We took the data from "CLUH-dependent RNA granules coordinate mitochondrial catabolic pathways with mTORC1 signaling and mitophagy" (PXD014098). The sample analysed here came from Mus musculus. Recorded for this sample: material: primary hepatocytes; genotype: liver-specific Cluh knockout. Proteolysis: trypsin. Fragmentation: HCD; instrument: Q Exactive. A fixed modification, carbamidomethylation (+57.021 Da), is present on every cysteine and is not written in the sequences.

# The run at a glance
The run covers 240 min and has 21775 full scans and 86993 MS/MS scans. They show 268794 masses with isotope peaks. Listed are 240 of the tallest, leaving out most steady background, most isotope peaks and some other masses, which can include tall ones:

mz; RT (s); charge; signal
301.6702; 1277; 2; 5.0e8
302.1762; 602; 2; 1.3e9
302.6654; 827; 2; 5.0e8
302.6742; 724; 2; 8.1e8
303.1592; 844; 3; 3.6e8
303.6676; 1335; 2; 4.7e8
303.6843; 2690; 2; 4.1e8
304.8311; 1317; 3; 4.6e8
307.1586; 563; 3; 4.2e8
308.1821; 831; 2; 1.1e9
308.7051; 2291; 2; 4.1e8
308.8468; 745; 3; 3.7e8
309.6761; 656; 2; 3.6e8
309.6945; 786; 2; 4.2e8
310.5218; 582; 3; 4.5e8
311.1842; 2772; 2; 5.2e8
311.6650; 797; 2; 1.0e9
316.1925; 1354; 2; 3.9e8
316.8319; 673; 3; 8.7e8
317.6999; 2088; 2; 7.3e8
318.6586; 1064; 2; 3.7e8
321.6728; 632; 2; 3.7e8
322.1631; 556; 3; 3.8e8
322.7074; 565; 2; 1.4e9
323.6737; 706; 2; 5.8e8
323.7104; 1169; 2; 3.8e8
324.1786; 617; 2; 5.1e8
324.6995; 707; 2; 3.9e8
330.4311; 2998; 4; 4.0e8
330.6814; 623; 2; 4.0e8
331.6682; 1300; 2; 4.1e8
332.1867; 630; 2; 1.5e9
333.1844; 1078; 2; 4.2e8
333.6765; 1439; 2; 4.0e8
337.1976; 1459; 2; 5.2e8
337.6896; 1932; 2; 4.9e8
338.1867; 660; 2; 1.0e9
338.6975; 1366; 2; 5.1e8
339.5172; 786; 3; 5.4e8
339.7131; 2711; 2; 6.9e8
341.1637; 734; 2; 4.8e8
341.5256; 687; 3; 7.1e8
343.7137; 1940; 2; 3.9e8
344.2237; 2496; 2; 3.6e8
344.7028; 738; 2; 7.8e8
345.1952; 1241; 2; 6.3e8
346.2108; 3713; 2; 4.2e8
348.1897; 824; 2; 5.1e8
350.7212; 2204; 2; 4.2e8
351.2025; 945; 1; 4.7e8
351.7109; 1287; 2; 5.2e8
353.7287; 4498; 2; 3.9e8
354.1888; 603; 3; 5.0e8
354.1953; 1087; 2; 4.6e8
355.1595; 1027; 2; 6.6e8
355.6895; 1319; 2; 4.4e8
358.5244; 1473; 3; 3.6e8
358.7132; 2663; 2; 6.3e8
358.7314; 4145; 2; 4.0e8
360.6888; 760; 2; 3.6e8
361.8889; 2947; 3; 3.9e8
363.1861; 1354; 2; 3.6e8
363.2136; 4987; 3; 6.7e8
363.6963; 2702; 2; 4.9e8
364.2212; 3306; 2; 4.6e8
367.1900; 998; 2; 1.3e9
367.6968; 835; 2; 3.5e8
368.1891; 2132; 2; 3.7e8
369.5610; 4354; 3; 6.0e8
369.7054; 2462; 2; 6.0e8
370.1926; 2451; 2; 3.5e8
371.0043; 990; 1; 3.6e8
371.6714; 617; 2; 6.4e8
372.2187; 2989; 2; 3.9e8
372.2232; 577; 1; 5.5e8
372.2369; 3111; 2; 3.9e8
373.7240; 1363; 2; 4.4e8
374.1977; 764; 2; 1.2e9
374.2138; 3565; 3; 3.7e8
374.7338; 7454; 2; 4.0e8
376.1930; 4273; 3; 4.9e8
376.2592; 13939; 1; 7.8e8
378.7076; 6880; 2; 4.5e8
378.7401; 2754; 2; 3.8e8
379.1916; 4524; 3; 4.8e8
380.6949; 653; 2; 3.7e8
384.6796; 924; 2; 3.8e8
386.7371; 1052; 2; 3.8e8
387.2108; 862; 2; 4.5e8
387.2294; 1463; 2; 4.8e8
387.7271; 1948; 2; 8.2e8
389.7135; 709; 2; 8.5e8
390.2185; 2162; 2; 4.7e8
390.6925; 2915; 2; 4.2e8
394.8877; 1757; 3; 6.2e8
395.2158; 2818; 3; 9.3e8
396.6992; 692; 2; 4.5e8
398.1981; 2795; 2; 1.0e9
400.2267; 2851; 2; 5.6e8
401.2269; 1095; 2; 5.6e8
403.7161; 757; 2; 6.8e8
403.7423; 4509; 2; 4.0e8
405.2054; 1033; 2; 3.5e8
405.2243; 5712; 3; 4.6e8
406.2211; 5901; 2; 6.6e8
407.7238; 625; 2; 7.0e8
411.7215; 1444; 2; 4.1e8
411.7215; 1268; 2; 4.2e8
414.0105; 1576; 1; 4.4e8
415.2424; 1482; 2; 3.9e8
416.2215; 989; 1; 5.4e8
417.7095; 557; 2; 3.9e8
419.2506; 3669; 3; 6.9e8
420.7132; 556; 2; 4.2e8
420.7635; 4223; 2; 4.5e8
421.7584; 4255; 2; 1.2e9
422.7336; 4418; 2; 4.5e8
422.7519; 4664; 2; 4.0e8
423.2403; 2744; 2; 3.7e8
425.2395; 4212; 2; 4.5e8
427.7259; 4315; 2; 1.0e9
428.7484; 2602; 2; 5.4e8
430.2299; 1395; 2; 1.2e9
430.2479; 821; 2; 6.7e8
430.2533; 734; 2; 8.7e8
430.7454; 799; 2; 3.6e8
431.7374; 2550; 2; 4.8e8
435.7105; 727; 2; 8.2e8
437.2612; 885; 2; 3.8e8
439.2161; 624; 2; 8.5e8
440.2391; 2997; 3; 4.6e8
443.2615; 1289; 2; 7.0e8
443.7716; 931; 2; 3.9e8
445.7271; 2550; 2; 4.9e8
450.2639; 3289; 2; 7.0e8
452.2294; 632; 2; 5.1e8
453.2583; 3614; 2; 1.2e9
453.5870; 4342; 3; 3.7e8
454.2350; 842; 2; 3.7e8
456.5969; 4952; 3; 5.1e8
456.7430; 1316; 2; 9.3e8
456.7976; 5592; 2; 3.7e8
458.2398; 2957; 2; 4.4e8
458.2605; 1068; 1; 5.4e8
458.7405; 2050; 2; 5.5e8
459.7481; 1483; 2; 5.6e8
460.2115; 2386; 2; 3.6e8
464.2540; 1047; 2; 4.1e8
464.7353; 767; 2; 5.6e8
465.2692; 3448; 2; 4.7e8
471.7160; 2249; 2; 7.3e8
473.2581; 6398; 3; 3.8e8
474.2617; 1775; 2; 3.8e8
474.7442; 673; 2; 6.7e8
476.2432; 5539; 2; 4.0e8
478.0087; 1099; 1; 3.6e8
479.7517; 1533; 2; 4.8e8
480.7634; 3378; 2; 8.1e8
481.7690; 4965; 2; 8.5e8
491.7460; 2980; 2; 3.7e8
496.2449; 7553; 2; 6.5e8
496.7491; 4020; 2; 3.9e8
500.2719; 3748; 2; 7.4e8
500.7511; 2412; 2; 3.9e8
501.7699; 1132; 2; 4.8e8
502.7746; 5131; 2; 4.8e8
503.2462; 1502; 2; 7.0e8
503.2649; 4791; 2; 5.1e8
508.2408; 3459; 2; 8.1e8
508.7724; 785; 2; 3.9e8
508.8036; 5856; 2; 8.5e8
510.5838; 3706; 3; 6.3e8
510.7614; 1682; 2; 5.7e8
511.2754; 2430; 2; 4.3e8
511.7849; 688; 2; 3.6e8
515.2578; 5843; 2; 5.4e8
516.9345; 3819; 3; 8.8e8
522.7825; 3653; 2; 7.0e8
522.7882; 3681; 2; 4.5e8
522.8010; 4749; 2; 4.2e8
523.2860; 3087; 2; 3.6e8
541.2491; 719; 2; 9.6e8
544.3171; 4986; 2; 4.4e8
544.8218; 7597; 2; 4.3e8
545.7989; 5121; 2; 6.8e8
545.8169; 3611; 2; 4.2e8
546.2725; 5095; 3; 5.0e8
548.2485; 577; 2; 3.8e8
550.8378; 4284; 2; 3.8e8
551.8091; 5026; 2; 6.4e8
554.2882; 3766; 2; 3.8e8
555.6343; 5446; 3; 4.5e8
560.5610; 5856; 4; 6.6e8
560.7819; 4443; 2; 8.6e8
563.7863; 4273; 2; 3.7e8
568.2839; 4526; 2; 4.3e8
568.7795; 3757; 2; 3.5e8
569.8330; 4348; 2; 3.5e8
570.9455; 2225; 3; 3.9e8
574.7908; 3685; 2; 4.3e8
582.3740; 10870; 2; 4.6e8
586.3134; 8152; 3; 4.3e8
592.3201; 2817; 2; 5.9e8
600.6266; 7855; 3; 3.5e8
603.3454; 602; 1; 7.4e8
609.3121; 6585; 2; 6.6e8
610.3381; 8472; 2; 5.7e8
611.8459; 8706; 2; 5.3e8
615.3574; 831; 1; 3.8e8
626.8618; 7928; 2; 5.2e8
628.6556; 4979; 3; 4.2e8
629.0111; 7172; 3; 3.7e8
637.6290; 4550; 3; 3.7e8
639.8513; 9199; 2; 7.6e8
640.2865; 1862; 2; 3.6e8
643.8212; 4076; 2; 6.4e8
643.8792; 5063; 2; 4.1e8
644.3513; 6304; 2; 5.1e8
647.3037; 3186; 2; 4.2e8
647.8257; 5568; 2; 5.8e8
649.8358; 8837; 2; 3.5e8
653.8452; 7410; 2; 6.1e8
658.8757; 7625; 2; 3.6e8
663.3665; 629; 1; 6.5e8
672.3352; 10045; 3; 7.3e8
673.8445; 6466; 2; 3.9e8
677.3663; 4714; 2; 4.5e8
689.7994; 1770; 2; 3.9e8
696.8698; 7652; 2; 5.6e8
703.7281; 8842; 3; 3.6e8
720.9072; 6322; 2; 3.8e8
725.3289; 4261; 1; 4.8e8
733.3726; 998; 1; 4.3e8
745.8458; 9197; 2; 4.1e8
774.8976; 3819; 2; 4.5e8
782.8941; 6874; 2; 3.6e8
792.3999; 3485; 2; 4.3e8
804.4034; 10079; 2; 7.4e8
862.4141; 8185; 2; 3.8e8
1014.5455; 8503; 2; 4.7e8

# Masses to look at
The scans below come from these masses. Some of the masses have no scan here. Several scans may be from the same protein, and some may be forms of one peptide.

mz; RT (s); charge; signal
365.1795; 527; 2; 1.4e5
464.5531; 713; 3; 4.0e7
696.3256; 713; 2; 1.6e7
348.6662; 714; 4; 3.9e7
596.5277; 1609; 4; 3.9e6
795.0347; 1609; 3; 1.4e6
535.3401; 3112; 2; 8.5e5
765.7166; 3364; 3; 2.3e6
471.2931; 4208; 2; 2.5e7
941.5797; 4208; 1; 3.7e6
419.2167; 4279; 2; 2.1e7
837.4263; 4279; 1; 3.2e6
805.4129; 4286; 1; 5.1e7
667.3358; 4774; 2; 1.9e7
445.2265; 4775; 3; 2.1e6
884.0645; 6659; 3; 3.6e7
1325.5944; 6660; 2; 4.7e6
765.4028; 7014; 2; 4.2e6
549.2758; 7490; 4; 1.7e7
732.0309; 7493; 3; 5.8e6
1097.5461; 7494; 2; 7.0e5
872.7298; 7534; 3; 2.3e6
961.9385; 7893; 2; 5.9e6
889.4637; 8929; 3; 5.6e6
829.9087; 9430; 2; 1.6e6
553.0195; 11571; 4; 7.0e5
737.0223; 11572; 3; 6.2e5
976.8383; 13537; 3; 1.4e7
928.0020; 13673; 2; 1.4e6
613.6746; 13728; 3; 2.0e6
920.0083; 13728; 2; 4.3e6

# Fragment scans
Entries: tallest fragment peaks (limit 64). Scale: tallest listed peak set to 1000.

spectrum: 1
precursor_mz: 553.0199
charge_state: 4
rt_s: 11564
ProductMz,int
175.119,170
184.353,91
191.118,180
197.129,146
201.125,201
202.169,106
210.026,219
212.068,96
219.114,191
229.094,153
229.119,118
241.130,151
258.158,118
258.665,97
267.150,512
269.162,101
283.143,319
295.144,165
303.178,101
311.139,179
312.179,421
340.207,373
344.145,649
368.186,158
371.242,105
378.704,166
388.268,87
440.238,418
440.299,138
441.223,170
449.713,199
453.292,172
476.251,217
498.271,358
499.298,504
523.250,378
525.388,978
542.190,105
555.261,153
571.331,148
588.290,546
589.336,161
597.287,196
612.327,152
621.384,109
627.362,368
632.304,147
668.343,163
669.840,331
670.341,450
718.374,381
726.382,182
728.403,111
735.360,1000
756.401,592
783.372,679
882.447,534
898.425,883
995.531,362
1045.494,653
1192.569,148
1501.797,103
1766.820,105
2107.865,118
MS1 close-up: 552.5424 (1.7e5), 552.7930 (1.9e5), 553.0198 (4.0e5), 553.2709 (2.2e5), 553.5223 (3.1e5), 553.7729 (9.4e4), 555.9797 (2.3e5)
Ions assigned: 175.119 (y1 +R) | 312.179 (y2 +H) | 441.223 (y3 +E) | 588.290 (y4 +F) | 735.360 (y5 +F) | 368.186 (y5++) | 898.425 (y6 +Y) | 449.713 (y6++) | 1045.494 (y7 +F) | 523.250 (y7++) | 1192.569 (y8 +F) | 632.304 (y9++ +A) | 476.251 (b4) | 589.336 (b5 +L) | 718.374 (b6 +E) | 258.158 (b2-H2O) | 571.331 (b5-H2O)
Proposed sequence: KFAELENNAFFYFFEHR, probability 99%

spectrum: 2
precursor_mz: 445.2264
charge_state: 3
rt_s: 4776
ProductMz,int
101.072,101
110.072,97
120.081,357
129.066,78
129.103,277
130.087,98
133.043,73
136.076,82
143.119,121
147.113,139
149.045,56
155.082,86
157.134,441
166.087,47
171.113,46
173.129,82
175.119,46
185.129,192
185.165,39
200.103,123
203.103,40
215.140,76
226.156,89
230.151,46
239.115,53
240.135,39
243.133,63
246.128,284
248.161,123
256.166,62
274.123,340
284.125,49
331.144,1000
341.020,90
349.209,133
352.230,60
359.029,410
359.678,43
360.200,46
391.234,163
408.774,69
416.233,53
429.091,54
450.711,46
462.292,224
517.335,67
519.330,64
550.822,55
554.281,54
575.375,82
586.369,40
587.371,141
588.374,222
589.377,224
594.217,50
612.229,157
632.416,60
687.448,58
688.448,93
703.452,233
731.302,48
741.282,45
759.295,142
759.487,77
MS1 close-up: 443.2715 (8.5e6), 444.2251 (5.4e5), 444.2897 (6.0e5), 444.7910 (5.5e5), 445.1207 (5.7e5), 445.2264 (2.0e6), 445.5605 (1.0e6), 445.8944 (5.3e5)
Ions assigned: 147.113 (y1 +K) | 248.161 (y2 +T) | 349.209 (y3 +T) | 462.292 (y4 +I) | 575.375 (y5 +I) | 239.115 (b2 +HT) | 612.229 (b5 +EED) | 759.295 (b6 +F) | 129.103 (y1-H2O) | 130.087 (y1-NH3) | 230.151 (y2-H2O) | 594.217 (b5-H2O) | 741.282 (b6-H2O) | 731.302 (a6) | 110.072 (immonium H) | 120.081 (immonium F)
Proposed sequence: HTEEDFIITTK, probability 99%

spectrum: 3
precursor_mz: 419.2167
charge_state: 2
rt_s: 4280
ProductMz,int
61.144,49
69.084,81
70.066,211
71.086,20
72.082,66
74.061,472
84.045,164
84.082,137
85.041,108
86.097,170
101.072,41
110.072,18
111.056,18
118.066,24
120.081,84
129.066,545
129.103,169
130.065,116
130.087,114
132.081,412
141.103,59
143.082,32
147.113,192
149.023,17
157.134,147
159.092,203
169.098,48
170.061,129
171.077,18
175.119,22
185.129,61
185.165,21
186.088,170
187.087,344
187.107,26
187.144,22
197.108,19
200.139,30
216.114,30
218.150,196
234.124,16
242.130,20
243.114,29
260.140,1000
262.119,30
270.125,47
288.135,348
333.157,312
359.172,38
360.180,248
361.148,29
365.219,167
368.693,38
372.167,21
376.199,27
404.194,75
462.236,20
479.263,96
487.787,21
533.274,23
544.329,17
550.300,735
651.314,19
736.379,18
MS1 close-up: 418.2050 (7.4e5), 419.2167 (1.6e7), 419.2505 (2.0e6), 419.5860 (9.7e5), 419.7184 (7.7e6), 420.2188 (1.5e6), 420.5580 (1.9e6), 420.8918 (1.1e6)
Ions assigned: 147.113 (y1 +K) | 218.150 (y2 +A) | 365.219 (y3 +F) | 479.263 (y4 +N) | 550.300 (y5 +A) | 736.379 (y6 +W) | 368.693 (y6++) | 288.135 (b2 +TW) | 359.172 (b3 +A) | 129.103 (y1-H2O) | 130.087 (y1-NH3) | 200.139 (y2-H2O) | 462.236 (y4-NH3) | 533.274 (y5-NH3) | 360.180 (y6-NH3++) | 270.125 (b2-H2O) | 74.061 (a1) | 260.140 (a2) | 186.088 (internal-AN) | 234.124 (internal-NF-CO) | 262.119 (internal-NF) | 333.157 (internal-ANF) | 372.167 (internal-WAN) | 404.194 (internal-ANFA) | 84.082 (immonium K-NH3) | 120.081 (immonium F) | 159.092 (immonium W)
Proposed sequence: TWANFAK, probability 99%

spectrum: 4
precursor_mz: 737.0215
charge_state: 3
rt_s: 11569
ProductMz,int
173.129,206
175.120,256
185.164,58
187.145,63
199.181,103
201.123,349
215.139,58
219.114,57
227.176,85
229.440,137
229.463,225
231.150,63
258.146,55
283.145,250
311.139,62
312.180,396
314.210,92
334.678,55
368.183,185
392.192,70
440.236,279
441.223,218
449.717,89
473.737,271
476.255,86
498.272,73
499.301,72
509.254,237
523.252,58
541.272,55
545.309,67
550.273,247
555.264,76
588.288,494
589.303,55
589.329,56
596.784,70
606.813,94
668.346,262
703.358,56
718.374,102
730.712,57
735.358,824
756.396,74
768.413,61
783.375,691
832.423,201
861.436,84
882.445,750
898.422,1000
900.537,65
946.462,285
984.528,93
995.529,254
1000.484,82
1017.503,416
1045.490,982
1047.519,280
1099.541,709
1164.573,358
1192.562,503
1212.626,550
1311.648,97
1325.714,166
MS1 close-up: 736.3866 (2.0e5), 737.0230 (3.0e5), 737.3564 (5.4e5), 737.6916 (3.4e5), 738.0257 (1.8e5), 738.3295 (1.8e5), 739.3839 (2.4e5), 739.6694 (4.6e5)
The same neutral mass as scan 1, in a different charge state and at about the same time. Shared peaks include that scan's y4, y5, y5++, y6, y6++, y7, y7++ and y8.
Ions assigned: 175.120 (y1 +R) | 312.180 (y2 +H) | 441.223 (y3 +E) | 588.288 (y4 +F) | 735.358 (y5 +F) | 368.183 (y5++) | 898.422 (y6 +Y) | 449.717 (y6++) | 1045.490 (y7 +F) | 523.252 (y7++) | 1192.562 (y8 +F) | 596.784 (y8++) | 476.255 (b4) | 589.329 (b5 +L) | 718.374 (b6 +E) | 832.423 (b7 +N) | 946.462 (b8 +N) | 473.737 (b8++) | 1017.503 (b9 +A) | 509.254 (b9++) | 1164.573 (b10 +F) | 1311.648 (b11 +F) | 1000.484 (b9-NH3) | 219.114 (internal-FA) | 283.145 (internal-FY-CO) | 311.139 (internal-FY)
Proposed sequence: KFAELENNAFFYFFEHR, probability 99%

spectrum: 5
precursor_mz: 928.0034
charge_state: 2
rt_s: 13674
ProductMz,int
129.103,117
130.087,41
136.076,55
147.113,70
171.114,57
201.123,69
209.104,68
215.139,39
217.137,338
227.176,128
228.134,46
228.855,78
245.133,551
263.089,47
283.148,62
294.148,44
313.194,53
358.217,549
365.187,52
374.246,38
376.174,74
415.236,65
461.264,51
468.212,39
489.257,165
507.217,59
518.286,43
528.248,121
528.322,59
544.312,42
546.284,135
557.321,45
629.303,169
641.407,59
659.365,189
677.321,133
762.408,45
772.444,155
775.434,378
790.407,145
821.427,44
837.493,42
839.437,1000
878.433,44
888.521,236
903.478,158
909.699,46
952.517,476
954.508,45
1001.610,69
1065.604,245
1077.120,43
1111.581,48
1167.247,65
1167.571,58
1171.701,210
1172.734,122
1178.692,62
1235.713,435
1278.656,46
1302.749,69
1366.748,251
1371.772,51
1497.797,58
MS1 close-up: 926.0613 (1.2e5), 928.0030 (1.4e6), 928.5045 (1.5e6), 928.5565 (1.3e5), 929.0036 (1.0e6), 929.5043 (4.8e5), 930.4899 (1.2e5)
Ions assigned: 147.113 (y1 +K) | 294.148 (y2 +M[+15.9949]) | 365.187 (y3 +A) | 528.248 (y4 +Y) | 629.303 (y5 +T) | 839.437 (y7 +PL) | 952.517 (y8 +L) | 1065.604 (y9 +L) | 1178.692 (y10 +L) | 1235.713 (y11 +G) | 1366.748 (y12 +M) | 1497.797 (y13 +M) | 245.133 (b2 +ML) | 358.217 (b3 +L) | 489.257 (b4 +M) | 677.321 (b6 +MG) | 790.407 (b7 +L) | 903.478 (b8 +L) | 129.103 (y1-H2O) | 130.087 (y1-NH3) | 775.434 (y7-CH4SO) | 821.427 (y7-H2O) | 888.521 (y8-CH4SO) | 1001.610 (y9-CH4SO) | 1302.749 (y12-CH4SO) | 217.137 (a2) | 461.264 (a4) | 762.408 (a7) | 171.114 (internal-GL) | 215.139 (internal-LT) | 227.176 (internal-LL) | 263.089 (internal-MM) | 376.174 (internal-LMM) | 415.236 (internal-MGLL) | 136.076 (immonium Y)
Proposed sequence: MLLMMGLLLPLTYAM[+15.9949]K, probability 99%

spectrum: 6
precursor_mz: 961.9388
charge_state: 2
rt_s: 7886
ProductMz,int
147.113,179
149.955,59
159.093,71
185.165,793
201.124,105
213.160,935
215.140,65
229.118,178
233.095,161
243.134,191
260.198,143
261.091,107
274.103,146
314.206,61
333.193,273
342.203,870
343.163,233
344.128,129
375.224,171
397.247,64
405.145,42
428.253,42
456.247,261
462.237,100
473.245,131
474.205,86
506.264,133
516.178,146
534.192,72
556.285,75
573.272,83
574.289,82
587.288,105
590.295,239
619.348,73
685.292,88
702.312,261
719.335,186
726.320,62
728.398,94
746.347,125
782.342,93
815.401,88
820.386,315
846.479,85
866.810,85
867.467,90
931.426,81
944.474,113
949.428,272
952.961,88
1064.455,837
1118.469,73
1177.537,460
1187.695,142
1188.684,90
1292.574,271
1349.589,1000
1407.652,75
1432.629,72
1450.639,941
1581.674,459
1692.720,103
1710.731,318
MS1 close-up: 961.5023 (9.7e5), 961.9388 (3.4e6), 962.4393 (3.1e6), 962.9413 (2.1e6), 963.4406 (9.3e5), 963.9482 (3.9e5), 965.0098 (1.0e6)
Ions assigned: 147.113 (y1 +K) | 333.193 (y2 +W) | 462.237 (y3 +E) | 590.295 (y4 +Q) | 719.335 (y5 +E) | 820.386 (y6 +T) | 949.428 (y7 +E) | 1064.455 (y8 +D) | 1177.537 (y9 +I) | 1292.574 (y10 +D) | 1349.589 (y11 +G) | 1450.639 (y12 +T) | 1581.674 (y13 +M) | 1710.731 (y14 +E) | 213.160 (b2 +VL) | 342.203 (b3 +E) | 473.245 (b4 +M) | 574.289 (b5 +T) | 746.347 (b7 +GD) | 573.272 (y4-NH3) | 702.312 (y5-NH3) | 931.426 (y7-H2O) | 1432.629 (y12-H2O) | 782.342 (y13-H2O++) | 1692.720 (y14-H2O) | 556.285 (b5-H2O) | 185.165 (a2) | 314.206 (a3) | 201.124 (internal-DI-CO) | 215.140 (internal-LE-CO) | 229.118 (internal-DI) | 233.095 (internal-MT) | 243.134 (internal-LE) | 261.091 (internal-EM) | 274.103 (internal-TGD) | 405.145 (internal-MTGD) | 159.093 (immonium W)
Proposed sequence: VLEMTGDIDETEQEWK, probability 99%

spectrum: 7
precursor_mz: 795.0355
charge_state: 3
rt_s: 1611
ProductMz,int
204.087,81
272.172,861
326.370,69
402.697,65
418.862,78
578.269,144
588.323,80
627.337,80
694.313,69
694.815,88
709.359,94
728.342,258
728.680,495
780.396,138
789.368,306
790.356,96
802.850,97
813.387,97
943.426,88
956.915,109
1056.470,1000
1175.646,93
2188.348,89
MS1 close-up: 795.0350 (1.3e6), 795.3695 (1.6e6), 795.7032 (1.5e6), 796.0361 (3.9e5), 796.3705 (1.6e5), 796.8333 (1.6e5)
Ions assigned: 272.172 (y2 +PR) | 709.359 (y6) | 780.396 (y7 +A) | 813.387 (y15++) | 728.342 (y20+++) | 694.313 (b13++) | 943.426 (b18++) | 1056.470 (b20++ +PE) | 789.368 (precursor-NH3+++) | 694.815 (b13++ isotope) | 728.680 (y20+++ isotope)
Proposed sequence: AESGQRESRAEGESEAPNPEPR, probability 90%

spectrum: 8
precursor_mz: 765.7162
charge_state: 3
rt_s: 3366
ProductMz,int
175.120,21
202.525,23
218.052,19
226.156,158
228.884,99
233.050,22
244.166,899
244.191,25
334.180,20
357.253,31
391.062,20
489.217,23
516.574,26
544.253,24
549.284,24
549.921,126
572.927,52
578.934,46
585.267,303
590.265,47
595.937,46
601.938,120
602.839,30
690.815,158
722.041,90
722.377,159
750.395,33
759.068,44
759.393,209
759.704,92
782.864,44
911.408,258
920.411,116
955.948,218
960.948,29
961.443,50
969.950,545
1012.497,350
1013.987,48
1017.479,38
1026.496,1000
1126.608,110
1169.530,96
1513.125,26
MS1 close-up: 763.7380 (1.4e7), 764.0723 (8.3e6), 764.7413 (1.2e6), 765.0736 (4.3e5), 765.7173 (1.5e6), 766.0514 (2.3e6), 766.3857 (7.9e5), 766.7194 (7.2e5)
Ions assigned: 244.166 (y2 +PK) | 357.253 (y3 +I) | 1126.608 (y12) | 1169.530 (b10) | 585.267 (b10++) | 690.815 (b13++ +GPG) | 782.864 (b15++ +PS) | 920.411 (b18++ +TSS) | 969.950 (b19++ +V) | 1026.496 (b20++ +I) | 226.156 (y2-H2O) | 911.408 (b18-H2O++) | 960.948 (b19-H2O++) | 961.443 (b19-NH3++) | 1017.479 (b20-H2O++) | 759.704 (precursor-H2O+++)
Proposed sequence: RNSGRPQEEDGPGPSTSSVIPK, probability 90%

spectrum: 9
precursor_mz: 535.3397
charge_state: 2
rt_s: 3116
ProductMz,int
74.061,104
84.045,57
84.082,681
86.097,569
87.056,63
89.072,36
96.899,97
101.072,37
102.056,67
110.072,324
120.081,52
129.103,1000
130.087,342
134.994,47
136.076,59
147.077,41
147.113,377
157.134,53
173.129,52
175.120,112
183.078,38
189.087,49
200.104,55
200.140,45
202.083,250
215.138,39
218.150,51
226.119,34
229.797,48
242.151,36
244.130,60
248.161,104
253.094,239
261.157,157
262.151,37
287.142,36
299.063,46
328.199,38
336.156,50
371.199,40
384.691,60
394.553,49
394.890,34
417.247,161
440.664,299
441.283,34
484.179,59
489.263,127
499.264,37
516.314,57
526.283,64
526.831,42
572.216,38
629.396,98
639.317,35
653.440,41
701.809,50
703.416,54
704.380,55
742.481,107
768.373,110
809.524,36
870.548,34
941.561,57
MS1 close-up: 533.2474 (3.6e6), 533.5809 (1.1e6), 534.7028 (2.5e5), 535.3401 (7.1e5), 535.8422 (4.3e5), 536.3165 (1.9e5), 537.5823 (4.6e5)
Ions assigned: 147.113 (y1 +K) | 261.157 (y2 +N) | 417.247 (y4 +GV) | 516.314 (y5 +V) | 629.396 (y6 +L) | 742.481 (y7 +I) | 870.548 (y8 +Q) | 200.140 (b2 +KA) | 328.199 (b3 +Q) | 441.283 (b4 +I) | 653.440 (b6 +LV) | 809.524 (b8 +GV) | 129.103 (y1-H2O) | 130.087 (y1-NH3) | 244.130 (y2-NH3) | 526.831 (precursor-NH3++) | 84.045 (immonium Q-NH3) | 84.082 (immonium K-NH3) | 86.097 (immonium L/I) | 87.056 (immonium N) | 101.072 (immonium Q)
Proposed sequence: KAQILVGVNK, probability 99%

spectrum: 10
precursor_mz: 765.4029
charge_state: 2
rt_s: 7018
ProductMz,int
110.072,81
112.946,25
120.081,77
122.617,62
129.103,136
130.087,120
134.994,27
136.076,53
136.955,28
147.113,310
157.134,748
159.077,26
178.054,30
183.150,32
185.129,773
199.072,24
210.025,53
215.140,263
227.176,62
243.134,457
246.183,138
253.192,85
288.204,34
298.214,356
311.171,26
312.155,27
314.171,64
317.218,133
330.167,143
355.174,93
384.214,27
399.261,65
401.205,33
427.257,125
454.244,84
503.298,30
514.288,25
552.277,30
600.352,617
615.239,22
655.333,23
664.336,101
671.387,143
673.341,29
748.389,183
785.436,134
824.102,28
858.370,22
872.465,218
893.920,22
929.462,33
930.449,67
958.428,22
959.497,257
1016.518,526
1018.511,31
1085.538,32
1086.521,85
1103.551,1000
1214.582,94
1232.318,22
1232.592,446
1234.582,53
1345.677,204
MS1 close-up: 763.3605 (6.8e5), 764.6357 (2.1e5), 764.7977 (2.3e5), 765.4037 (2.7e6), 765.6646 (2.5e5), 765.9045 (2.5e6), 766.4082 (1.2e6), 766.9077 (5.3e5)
Ions assigned: 147.113 (y1 +K) | 246.183 (y2 +V) | 317.218 (y3 +A) | 503.298 (y4 +W) | 600.352 (y5 +P) | 671.387 (y6 +A) | 785.436 (y7 +N) | 872.465 (y8 +S) | 959.497 (y9 +S) | 1016.518 (y10 +G) | 1103.551 (y11 +S) | 552.277 (y11++) | 1232.592 (y12 +E) | 1345.677 (y13 +L) | 673.341 (y13++) | 185.129 (b2 +AI) | 298.214 (b3 +L) | 427.257 (b4 +E) | 514.288 (b5 +S) | 930.449 (b10) | 129.103 (y1-H2O) | 130.087 (y1-NH3) | 1085.538 (y11-H2O) | 1086.521 (y11-NH3) | 1214.582 (y12-H2O) | 664.336 (y13-H2O++) | 157.134 (a2) | 399.261 (a4) | 215.140 (internal-LE-CO) | 227.176 (internal-IL) | 243.134 (internal-LE) | 312.155 (internal-LES-H2O) | 330.167 (internal-LES) | 454.244 (internal-PWAV)
Proposed sequence: AILESGSSNAPWAVK, probability 99%

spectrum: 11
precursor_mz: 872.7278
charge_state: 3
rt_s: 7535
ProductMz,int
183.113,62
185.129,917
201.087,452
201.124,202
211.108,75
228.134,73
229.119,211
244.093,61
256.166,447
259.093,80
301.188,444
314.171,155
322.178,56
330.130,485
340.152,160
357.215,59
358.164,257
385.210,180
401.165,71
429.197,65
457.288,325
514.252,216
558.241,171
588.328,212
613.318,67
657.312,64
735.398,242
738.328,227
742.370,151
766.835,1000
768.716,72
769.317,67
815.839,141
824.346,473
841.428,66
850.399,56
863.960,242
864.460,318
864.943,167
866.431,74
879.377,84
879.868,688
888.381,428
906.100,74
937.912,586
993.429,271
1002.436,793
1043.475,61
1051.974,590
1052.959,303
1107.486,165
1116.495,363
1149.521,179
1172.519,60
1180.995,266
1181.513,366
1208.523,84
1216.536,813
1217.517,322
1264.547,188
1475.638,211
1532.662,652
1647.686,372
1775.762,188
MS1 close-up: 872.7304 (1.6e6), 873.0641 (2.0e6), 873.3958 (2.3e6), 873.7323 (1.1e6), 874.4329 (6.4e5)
Ions assigned: 301.188 (y3 +PGK) | 457.288 (y4 +R) | 588.328 (y5 +M) | 735.398 (y6 +F) | 866.431 (y7 +M) | 1149.521 (y10 +D[-18.0106]GE) | 1264.547 (y11 +D) | 1475.638 (y13 +PN) | 738.328 (y13++) | 1532.662 (y14 +G) | 766.835 (y14++) | 1647.686 (y15 +D) | 824.346 (y15++) | 1775.762 (y16 +Q) | 888.381 (y16++) | 937.912 (y17++ +V) | 1002.436 (y18++ +E) | 1051.974 (y19++ +V) | 1116.495 (y20++ +E) | 1180.995 (y21++ +E) | 1216.536 (y22++ +A) | 185.129 (b2 +AL) | 256.166 (b3 +A) | 385.210 (b4 +E) | 514.252 (b5 +E) | 613.318 (b6 +V) | 742.370 (b7 +E) | 841.428 (b8 +V) | 815.839 (y15-NH3++) | 879.377 (y16-H2O++) | 879.868 (y16-NH3++) | 993.429 (y18-H2O++) | 1107.486 (y20-H2O++) | 357.215 (a4) | 201.087 (internal-AE) | 201.124 (internal-EV-CO) | 211.108 (internal-EV-H2O) | 228.134 (internal-VQ) | 229.119 (internal-EV) | 244.093 (internal-QD) | 259.093 (internal-EE) | 314.171 (internal-LAE) | 330.130 (internal-AEE) | 340.152 (internal-EEV-H2O) | 358.164 (internal-EEV) | 429.197 (internal-AEEV)
Proposed sequence: ALAEEVEVQDGPNDD[-18.0106]GEMFMRPGK, probability 65% / ALAEEVEVQDGPNDDGE[-18.0106]MFMRPGK, probability 20% / ALAEEVEVQDGPND[-18.0106]DGEMFMRPGK, probability 5%
Localization is not certain.

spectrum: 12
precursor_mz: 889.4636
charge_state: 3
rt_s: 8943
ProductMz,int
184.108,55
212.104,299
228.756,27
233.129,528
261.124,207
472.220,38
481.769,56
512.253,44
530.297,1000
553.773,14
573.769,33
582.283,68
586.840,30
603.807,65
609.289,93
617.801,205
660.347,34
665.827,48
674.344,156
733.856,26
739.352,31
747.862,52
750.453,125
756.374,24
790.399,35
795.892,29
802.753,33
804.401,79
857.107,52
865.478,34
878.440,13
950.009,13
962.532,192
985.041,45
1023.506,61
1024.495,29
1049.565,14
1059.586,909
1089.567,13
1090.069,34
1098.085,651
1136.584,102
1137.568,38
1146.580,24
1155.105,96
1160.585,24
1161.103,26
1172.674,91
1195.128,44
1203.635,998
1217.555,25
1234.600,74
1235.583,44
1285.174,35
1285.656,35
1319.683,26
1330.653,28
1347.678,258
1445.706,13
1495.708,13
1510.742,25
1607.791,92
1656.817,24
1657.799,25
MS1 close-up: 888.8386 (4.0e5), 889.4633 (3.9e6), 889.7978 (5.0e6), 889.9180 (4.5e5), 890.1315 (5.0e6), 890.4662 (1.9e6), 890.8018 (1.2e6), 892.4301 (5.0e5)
Ions assigned: 750.453 (y6) | 865.478 (y7 +D) | 962.532 (y8 +P) | 481.769 (y8++) | 1059.586 (y9 +P) | 530.297 (y9++) | 1172.674 (y10 +L) | 586.840 (y10++) | 985.041 (y19++) | 1049.565 (y20++ +E) | 1098.085 (y21++ +P) | 1155.105 (y22++ +N) | 1203.635 (y23++ +P) | 802.753 (y23+++) | 1285.174 (y24++ +Y) | 857.107 (y24+++) | 261.124 (b2 +PY) | 472.220 (b4 +PN) | 747.862 (b15++) | 1607.791 (b16 +L) | 804.401 (b16++) | 1089.567 (y21-NH3++) | 1146.580 (y22-NH3++) | 1195.128 (y23-NH3++) | 1234.600 (b12-H2O) | 1235.583 (b12-NH3) | 617.801 (b12-H2O++) | 739.352 (b15-NH3++) | 795.892 (b16-NH3++) | 233.129 (a2) | 184.108 (internal-PN-CO) | 212.104 (internal-PN) | 1090.069 (y21-NH3++ isotope)
Proposed sequence: PYPNPEAARAANNGALPPDLSYIVR, probability 90%

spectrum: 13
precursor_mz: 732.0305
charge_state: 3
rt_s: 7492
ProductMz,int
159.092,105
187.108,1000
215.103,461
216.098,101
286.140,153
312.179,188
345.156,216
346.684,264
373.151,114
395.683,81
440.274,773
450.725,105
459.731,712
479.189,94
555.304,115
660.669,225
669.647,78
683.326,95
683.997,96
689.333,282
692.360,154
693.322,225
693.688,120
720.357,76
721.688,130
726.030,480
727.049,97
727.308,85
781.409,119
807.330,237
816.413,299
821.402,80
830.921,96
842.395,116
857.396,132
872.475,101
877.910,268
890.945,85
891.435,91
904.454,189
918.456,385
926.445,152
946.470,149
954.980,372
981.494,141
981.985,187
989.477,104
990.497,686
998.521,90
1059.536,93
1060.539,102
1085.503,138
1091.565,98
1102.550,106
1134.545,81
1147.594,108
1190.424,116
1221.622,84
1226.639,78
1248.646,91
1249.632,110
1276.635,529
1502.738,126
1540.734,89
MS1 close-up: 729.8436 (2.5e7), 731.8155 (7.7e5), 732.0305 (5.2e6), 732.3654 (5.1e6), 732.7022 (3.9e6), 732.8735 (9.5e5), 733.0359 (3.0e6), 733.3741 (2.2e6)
Ions assigned: 440.274 (y3 +HRK) | 555.304 (y4 +D) | 692.360 (y5 +H) | 346.684 (y5++) | 821.402 (y6 +E) | 918.456 (y7 +P) | 459.731 (y7++) | 830.921 (y13++) | 904.454 (y14++ +F) | 954.980 (y15++ +T) | 990.497 (y16++ +A) | 660.669 (y16+++) | 693.688 (y17+++ +V) | 215.103 (b2 +DV) | 286.140 (b3 +A) | 1147.594 (b10) | 1276.635 (b11 +E) | 1502.738 (b13 +PE) | 877.910 (b15++ +HD) | 450.725 (y7-H2O++) | 946.470 (y15-NH3++) | 981.494 (y16-H2O++) | 981.985 (y16-NH3++) | 187.108 (a2) | 1248.646 (a11) | 726.030 (precursor-H2O+++) | 345.156 (internal-WAS) | 479.189 (internal-PEHD) | 159.092 (immonium W)
Proposed sequence: DVATFLRWASEPEHDHRK, probability 99%

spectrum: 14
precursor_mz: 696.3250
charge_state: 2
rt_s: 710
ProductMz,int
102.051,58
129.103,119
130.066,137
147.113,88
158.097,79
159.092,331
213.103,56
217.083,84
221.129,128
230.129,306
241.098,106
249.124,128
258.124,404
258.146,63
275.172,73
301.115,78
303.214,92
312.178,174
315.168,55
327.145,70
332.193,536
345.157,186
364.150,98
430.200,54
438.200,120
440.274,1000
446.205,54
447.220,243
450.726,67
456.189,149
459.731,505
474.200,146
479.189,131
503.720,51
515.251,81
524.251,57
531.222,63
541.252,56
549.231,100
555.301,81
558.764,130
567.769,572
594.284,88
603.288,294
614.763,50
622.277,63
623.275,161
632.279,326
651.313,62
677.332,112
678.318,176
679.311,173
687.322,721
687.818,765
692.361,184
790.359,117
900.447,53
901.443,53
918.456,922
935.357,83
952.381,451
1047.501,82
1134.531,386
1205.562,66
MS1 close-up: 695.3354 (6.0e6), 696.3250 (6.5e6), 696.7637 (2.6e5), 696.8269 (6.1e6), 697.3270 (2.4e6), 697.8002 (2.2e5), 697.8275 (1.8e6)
Compared with scan 13, the neutral mass is about 802.43 Da lighter. Recurring here: scan 13's y3, y4, y5, y7 and y7++. Shifted by that mass: that scan's b10 to 345.157 (b3 here), b11 to 474.200 (b4 here).
Ions assigned: 147.113 (y1 +K) | 303.214 (y2 +R) | 440.274 (y3 +H) | 555.301 (y4 +D) | 692.361 (y5 +H) | 918.456 (y7 +PE) | 459.731 (y7++) | 1047.501 (y8 +E) | 524.251 (y8++) | 1134.531 (y9 +S) | 567.769 (y9++) | 1205.562 (y10 +A) | 603.288 (y10++) | 258.124 (b2 +WA) | 345.157 (b3 +S) | 474.200 (b4 +E) | 952.381 (b8) | 623.275 (b10++ +HR) | 129.103 (y1-H2O) | 900.447 (y7-H2O) | 450.726 (y7-H2O++) | 515.251 (y8-H2O++) | 558.764 (y9-H2O++) | 594.284 (y10-H2O++) | 327.145 (b3-H2O) | 456.189 (b4-H2O) | 614.763 (b10-NH3++) | 230.129 (a2) | 446.205 (a4) | 687.322 (precursor-H2O++) | 687.818 (precursor-NH3++) | 217.083 (internal-SE) | 479.189 (internal-PEHD) | 159.092 (immonium W) | 901.443 (y7-H2O isotope)
Proposed sequence: WASEPEHDHRK, probability 99%

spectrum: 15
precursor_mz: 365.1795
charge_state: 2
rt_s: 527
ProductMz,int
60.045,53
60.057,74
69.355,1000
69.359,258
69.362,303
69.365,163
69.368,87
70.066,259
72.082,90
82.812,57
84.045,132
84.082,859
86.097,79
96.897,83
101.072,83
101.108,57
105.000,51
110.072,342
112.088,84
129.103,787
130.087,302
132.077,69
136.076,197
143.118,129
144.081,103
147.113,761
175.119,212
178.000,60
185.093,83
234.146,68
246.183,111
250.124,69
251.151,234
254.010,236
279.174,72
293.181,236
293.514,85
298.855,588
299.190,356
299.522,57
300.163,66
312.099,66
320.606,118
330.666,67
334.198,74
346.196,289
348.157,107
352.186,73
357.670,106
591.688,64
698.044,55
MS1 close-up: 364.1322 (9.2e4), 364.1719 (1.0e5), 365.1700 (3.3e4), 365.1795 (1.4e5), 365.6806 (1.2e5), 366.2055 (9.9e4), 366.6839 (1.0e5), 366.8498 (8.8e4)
Ions assigned: none made
Proposed sequence: no reliable match

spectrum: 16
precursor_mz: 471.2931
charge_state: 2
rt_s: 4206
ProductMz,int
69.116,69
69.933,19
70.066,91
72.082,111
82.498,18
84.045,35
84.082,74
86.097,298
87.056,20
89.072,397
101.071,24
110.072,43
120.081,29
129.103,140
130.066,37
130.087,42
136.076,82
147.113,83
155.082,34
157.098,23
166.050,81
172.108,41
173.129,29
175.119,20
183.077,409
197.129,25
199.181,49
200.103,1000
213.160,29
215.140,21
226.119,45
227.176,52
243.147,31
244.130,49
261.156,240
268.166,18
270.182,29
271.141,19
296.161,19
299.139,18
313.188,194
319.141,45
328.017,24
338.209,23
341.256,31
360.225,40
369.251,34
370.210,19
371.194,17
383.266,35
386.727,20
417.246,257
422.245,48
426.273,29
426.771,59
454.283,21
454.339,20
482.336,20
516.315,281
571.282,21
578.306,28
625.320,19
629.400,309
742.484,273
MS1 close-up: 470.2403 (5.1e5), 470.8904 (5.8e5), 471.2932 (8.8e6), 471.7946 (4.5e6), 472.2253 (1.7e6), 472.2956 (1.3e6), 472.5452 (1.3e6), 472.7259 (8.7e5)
Relative to scan 9, the neutral mass is about 128.09 Da lighter. The peaks in common include scan 9's y1, y2, y4, y5, y6 and y7. Shifted by that mass: that scan's b3 to 200.103 (b2 here), b4 to 313.188 (b3 here).
Ions assigned: 147.113 (y1 +K) | 261.156 (y2 +N) | 360.225 (y3 +V) | 417.246 (y4 +G) | 516.315 (y5 +V) | 629.400 (y6 +L) | 742.484 (y7 +I) | 200.103 (b2 +AQ) | 313.188 (b3 +I) | 426.273 (b4 +L) | 129.103 (y1-H2O) | 130.087 (y1-NH3) | 243.147 (y2-H2O) | 244.130 (y2-NH3) | 183.077 (b2-NH3) | 296.161 (b3-NH3) | 172.108 (a2) | 157.098 (internal-VG) | 199.181 (internal-IL-CO) | 213.160 (internal-LV) | 227.176 (internal-IL) | 270.182 (internal-LVG) | 271.141 (internal-GVN) | 369.251 (internal-LVGV) | 370.210 (internal-VGVN) | 383.266 (internal-ILVG) | 72.082 (immonium V) | 84.045 (immonium Q-NH3) | 84.082 (immonium K-NH3) | 86.097 (immonium L/I) | 87.056 (immonium N) | 101.071 (immonium Q)
Proposed sequence: AQILVGVNK, probability 99%

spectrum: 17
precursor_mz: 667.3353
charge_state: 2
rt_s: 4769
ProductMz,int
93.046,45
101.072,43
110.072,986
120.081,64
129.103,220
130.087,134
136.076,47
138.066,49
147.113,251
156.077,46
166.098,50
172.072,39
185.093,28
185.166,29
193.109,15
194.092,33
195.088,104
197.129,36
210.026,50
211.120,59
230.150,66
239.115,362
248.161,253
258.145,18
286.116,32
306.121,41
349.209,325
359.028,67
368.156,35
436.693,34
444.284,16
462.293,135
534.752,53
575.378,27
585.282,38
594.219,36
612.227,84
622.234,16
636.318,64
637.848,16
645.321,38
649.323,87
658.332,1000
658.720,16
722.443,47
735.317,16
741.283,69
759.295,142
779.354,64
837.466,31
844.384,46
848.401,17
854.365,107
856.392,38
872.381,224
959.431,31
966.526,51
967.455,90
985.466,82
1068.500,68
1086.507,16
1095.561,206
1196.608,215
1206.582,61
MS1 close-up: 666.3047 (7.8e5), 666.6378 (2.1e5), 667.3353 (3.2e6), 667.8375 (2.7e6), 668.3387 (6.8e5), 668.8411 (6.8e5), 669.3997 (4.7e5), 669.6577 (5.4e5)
The same neutral mass as scan 2, in a different charge state and at about the same time. The peaks in common include scan 2's b2, b5, b6, y1, y2, y3, y4 and y5.
Ions assigned: 147.113 (y1 +K) | 248.161 (y2 +T) | 349.209 (y3 +T) | 462.293 (y4 +I) | 575.378 (y5 +I) | 722.443 (y6 +F) | 837.466 (y7 +D) | 1095.561 (y9 +EE) | 1196.608 (y10 +T) | 239.115 (b2 +HT) | 368.156 (b3 +E) | 612.227 (b5 +ED) | 759.295 (b6 +F) | 872.381 (b7 +I) | 436.693 (b7++) | 985.466 (b8 +I) | 1086.507 (b9 +T) | 129.103 (y1-H2O) | 130.087 (y1-NH3) | 230.150 (y2-H2O) | 444.284 (y4-H2O) | 594.219 (b5-H2O) | 741.283 (b6-H2O) | 854.365 (b7-H2O) | 967.455 (b8-H2O) | 1068.500 (b9-H2O) | 534.752 (b9-H2O++) | 585.282 (b10-H2O++) | 211.120 (a2) | 844.384 (a7) | 658.332 (precursor-H2O++) | 110.072 (immonium H) | 120.081 (immonium F)
Proposed sequence: HTEEDFIITTK, probability 99%

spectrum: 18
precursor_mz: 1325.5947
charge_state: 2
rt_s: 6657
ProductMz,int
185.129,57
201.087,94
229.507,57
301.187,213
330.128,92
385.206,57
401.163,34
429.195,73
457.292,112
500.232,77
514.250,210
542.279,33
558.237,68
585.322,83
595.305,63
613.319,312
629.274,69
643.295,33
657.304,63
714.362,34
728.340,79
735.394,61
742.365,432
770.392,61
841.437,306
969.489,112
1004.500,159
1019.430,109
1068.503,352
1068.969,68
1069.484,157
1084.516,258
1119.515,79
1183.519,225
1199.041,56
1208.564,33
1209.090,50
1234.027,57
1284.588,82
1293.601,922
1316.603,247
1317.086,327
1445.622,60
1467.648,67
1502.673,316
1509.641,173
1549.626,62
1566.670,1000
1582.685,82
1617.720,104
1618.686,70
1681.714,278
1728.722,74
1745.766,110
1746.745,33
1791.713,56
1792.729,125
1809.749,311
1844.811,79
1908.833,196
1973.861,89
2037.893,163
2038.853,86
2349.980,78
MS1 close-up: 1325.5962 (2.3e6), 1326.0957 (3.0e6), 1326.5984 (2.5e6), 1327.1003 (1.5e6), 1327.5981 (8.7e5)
Ions assigned: 301.187 (y3 +PGK) | 457.292 (y4 +R) | 735.394 (y6 +FM) | 1068.503 (y9 +GEM[+15.9949]) | 1183.519 (y10 +D) | 1509.641 (y13 +PND) | 1566.670 (y14 +G) | 1681.714 (y15 +D) | 1809.749 (y16 +Q) | 1908.833 (y17 +V) | 2037.893 (y18 +E) | 1019.430 (y18++) | 1068.969 (y19++ +V) | 185.129 (b2 +AL) | 385.206 (b4 +AE) | 514.250 (b5 +E) | 613.319 (b6 +V) | 742.365 (b7 +E) | 841.437 (b8 +V) | 969.489 (b9 +Q) | 1084.516 (b10 +D) | 1467.648 (b14) | 1582.685 (b15 +D) | 2349.980 (b21) | 1004.500 (y9-CH4SO) | 1502.673 (y14-CH4SO) | 1549.626 (y14-NH3) | 1791.713 (y16-H2O) | 1792.729 (y16-NH3) | 1973.861 (y18-CH4SO) | 595.305 (b6-H2O) | 585.322 (a6) | 714.362 (a7) | 1293.601 (precursor-CH4SO++) | 1316.603 (precursor-H2O++) | 1317.086 (precursor-NH3++) | 201.087 (internal-AE) | 330.128 (internal-AEE) | 429.195 (internal-AEEV)
Proposed sequence: ALAEEVEVQDGPNDDGEM[+15.9949]FMRPGK, probability 98%

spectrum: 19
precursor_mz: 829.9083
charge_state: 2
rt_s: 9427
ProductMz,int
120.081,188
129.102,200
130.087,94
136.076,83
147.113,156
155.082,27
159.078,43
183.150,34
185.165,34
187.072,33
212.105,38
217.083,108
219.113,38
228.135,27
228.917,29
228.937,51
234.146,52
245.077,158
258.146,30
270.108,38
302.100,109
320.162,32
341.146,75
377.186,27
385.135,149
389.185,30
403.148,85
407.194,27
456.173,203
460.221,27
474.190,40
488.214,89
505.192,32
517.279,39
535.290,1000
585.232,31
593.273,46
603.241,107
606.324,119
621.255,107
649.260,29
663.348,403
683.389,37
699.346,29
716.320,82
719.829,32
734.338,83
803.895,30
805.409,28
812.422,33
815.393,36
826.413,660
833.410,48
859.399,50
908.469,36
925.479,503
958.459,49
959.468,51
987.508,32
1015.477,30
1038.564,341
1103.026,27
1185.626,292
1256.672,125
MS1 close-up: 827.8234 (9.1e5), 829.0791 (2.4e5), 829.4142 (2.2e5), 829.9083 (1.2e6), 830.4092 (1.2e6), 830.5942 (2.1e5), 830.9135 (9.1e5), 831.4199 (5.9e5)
Ions assigned: 147.113 (y1 +K) | 234.146 (y2 +S) | 535.290 (y5 +PGF) | 606.324 (y6 +A) | 663.348 (y7 +G) | 826.413 (y8 +Y) | 925.479 (y9 +V) | 1038.564 (y10 +L) | 1185.626 (y11 +F) | 1256.672 (y12 +A) | 245.077 (b2 +DE) | 302.100 (b3 +G) | 403.148 (b4 +T) | 474.190 (b5 +A) | 621.255 (b6 +F) | 734.338 (b7 +L) | 833.410 (b8 +V) | 129.102 (y1-H2O) | 130.087 (y1-NH3) | 517.279 (y5-H2O) | 385.135 (b4-H2O) | 456.173 (b5-H2O) | 603.241 (b6-H2O) | 815.393 (b8-H2O) | 217.083 (a2) | 805.409 (a8) | 155.082 (internal-PG) | 159.078 (internal-GT) | 187.072 (internal-EG) | 219.113 (internal-AF) | 320.162 (internal-TAF) | 377.186 (internal-GTAF) | 389.185 (internal-YGAP) | 120.081 (immonium F) | 136.076 (immonium Y)
Proposed sequence: DEGTAFLVYGAPGFSK, probability 99%

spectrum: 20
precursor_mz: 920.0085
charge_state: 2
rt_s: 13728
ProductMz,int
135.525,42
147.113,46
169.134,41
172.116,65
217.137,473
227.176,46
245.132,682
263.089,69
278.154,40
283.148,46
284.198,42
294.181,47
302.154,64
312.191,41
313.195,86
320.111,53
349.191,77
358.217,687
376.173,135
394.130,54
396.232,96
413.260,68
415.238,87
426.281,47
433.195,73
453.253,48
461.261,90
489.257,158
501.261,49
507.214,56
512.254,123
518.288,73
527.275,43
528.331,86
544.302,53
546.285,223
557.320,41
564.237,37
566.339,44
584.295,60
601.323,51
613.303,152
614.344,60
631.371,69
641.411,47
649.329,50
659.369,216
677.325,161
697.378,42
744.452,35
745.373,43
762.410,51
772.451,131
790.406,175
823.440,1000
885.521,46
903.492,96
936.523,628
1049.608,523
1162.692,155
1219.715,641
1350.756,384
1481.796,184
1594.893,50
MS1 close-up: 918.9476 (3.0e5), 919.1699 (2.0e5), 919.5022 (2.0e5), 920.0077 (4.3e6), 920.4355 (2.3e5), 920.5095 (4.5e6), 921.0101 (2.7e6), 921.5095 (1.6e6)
Compared with scan 5, the neutral mass is about 15.99 Da lighter. Recurring here: that scan's b2, b3, b4, b6, b7, b8 and y1. Moved by the same mass: that scan's y2 to 278.154, y3 to 349.191, y4 to 512.254, y5 to 613.303, y7 to 823.440.
Ions assigned: 147.113 (y1 +K) | 278.154 (y2 +M) | 349.191 (y3 +A) | 512.254 (y4 +Y) | 613.303 (y5 +T) | 823.440 (y7 +PL) | 936.523 (y8 +L) | 1049.608 (y9 +L) | 1162.692 (y10 +L) | 1219.715 (y11 +G) | 1350.756 (y12 +M) | 1481.796 (y13 +M) | 1594.893 (y14 +L) | 245.132 (b2 +ML) | 358.217 (b3 +L) | 489.257 (b4 +M) | 677.325 (b6 +MG) | 790.406 (b7 +L) | 903.492 (b8 +L) | 217.137 (a2) | 461.261 (a4) | 649.329 (a6) | 762.410 (a7) | 227.176 (internal-LL) | 263.089 (internal-MM) | 284.198 (internal-GLL) | 294.181 (internal-PLT-H2O) | 302.154 (internal-MGL) | 312.191 (internal-PLT) | 320.111 (internal-MMG) | 376.173 (internal-LMM) | 415.238 (internal-MGLL) | 433.195 (internal-LMMG)
Proposed sequence: MLLMMGLLLPLTYAMK, probability 99%

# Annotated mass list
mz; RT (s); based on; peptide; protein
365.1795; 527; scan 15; no label; -
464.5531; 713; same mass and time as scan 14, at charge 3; WASEPEHDHRK; Cyc1
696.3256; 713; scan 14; WASEPEHDHRK; Cyc1
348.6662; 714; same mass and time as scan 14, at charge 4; WASEPEHDHRK; Cyc1
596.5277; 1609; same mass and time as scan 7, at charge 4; AESGQRESRAEGESEAPNPEPR; a variant or close relative of Srsf4
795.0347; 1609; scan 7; AESGQRESRAEGESEAPNPEPR; a variant or close relative of Srsf4
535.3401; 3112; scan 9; KAQILVGVNK; Bche
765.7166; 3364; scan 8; RNSGRPQEEDGPGPSTSSVIPK; Selenos
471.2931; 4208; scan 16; AQILVGVNK; Bche
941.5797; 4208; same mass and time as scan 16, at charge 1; AQILVGVNK; Bche
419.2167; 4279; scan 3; TWANFAK; Bche
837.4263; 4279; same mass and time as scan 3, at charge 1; TWANFAK; Bche
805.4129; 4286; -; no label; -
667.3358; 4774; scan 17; HTEEDFIITTK; Bche
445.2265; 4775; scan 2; HTEEDFIITTK; Bche
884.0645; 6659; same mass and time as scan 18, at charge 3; ALAEEVEVQDGPNDDGEM[+15.9949]FMRPGK; Cyc1
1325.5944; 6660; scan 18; ALAEEVEVQDGPNDDGEM[+15.9949]FMRPGK; Cyc1
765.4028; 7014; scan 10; AILESGSSNAPWAVK; Bche
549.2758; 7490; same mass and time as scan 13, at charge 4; DVATFLRWASEPEHDHRK; Cyc1
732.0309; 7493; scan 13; DVATFLRWASEPEHDHRK; Cyc1
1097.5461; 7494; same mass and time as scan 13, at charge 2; DVATFLRWASEPEHDHRK; Cyc1
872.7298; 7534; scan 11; ALAEEVEVQDGPNDD[-18.0106]GEMFMRPGK (site uncertain); Cyc1
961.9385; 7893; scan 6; VLEMTGDIDETEQEWK; Bche
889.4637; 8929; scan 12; PYPNPEAARAANNGALPPDLSYIVR; Cyc1
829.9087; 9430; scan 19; DEGTAFLVYGAPGFSK; Bche
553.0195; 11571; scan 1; KFAELENNAFFYFFEHR; Bche
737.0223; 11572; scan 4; KFAELENNAFFYFFEHR; Bche
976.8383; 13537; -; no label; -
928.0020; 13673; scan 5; MLLMMGLLLPLTYAM[+15.9949]K; Cyc1
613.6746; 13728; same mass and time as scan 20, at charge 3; MLLMMGLLLPLTYAMK; Cyc1
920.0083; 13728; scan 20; MLLMMGLLLPLTYAMK; Cyc1

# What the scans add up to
- Scans 1, 2, 3, 4, 6, 9, 10, 16, 17 and 19: 8 peptides of Cholinesterase (Bche, Q03311). These scans cover residues 28-38, 249-263, 343-368, 437-453, 499-505 and 558-573 of its 603 residues.
- Scans 5, 11, 12, 13, 14, 18 and 20: 5 peptides of Cytochrome c1, heme protein, mitochondrial (Cyc1, Q9D0M3). These scans cover residues 147-170, 178-202, 269-286 and 292-307 of its 325 residues.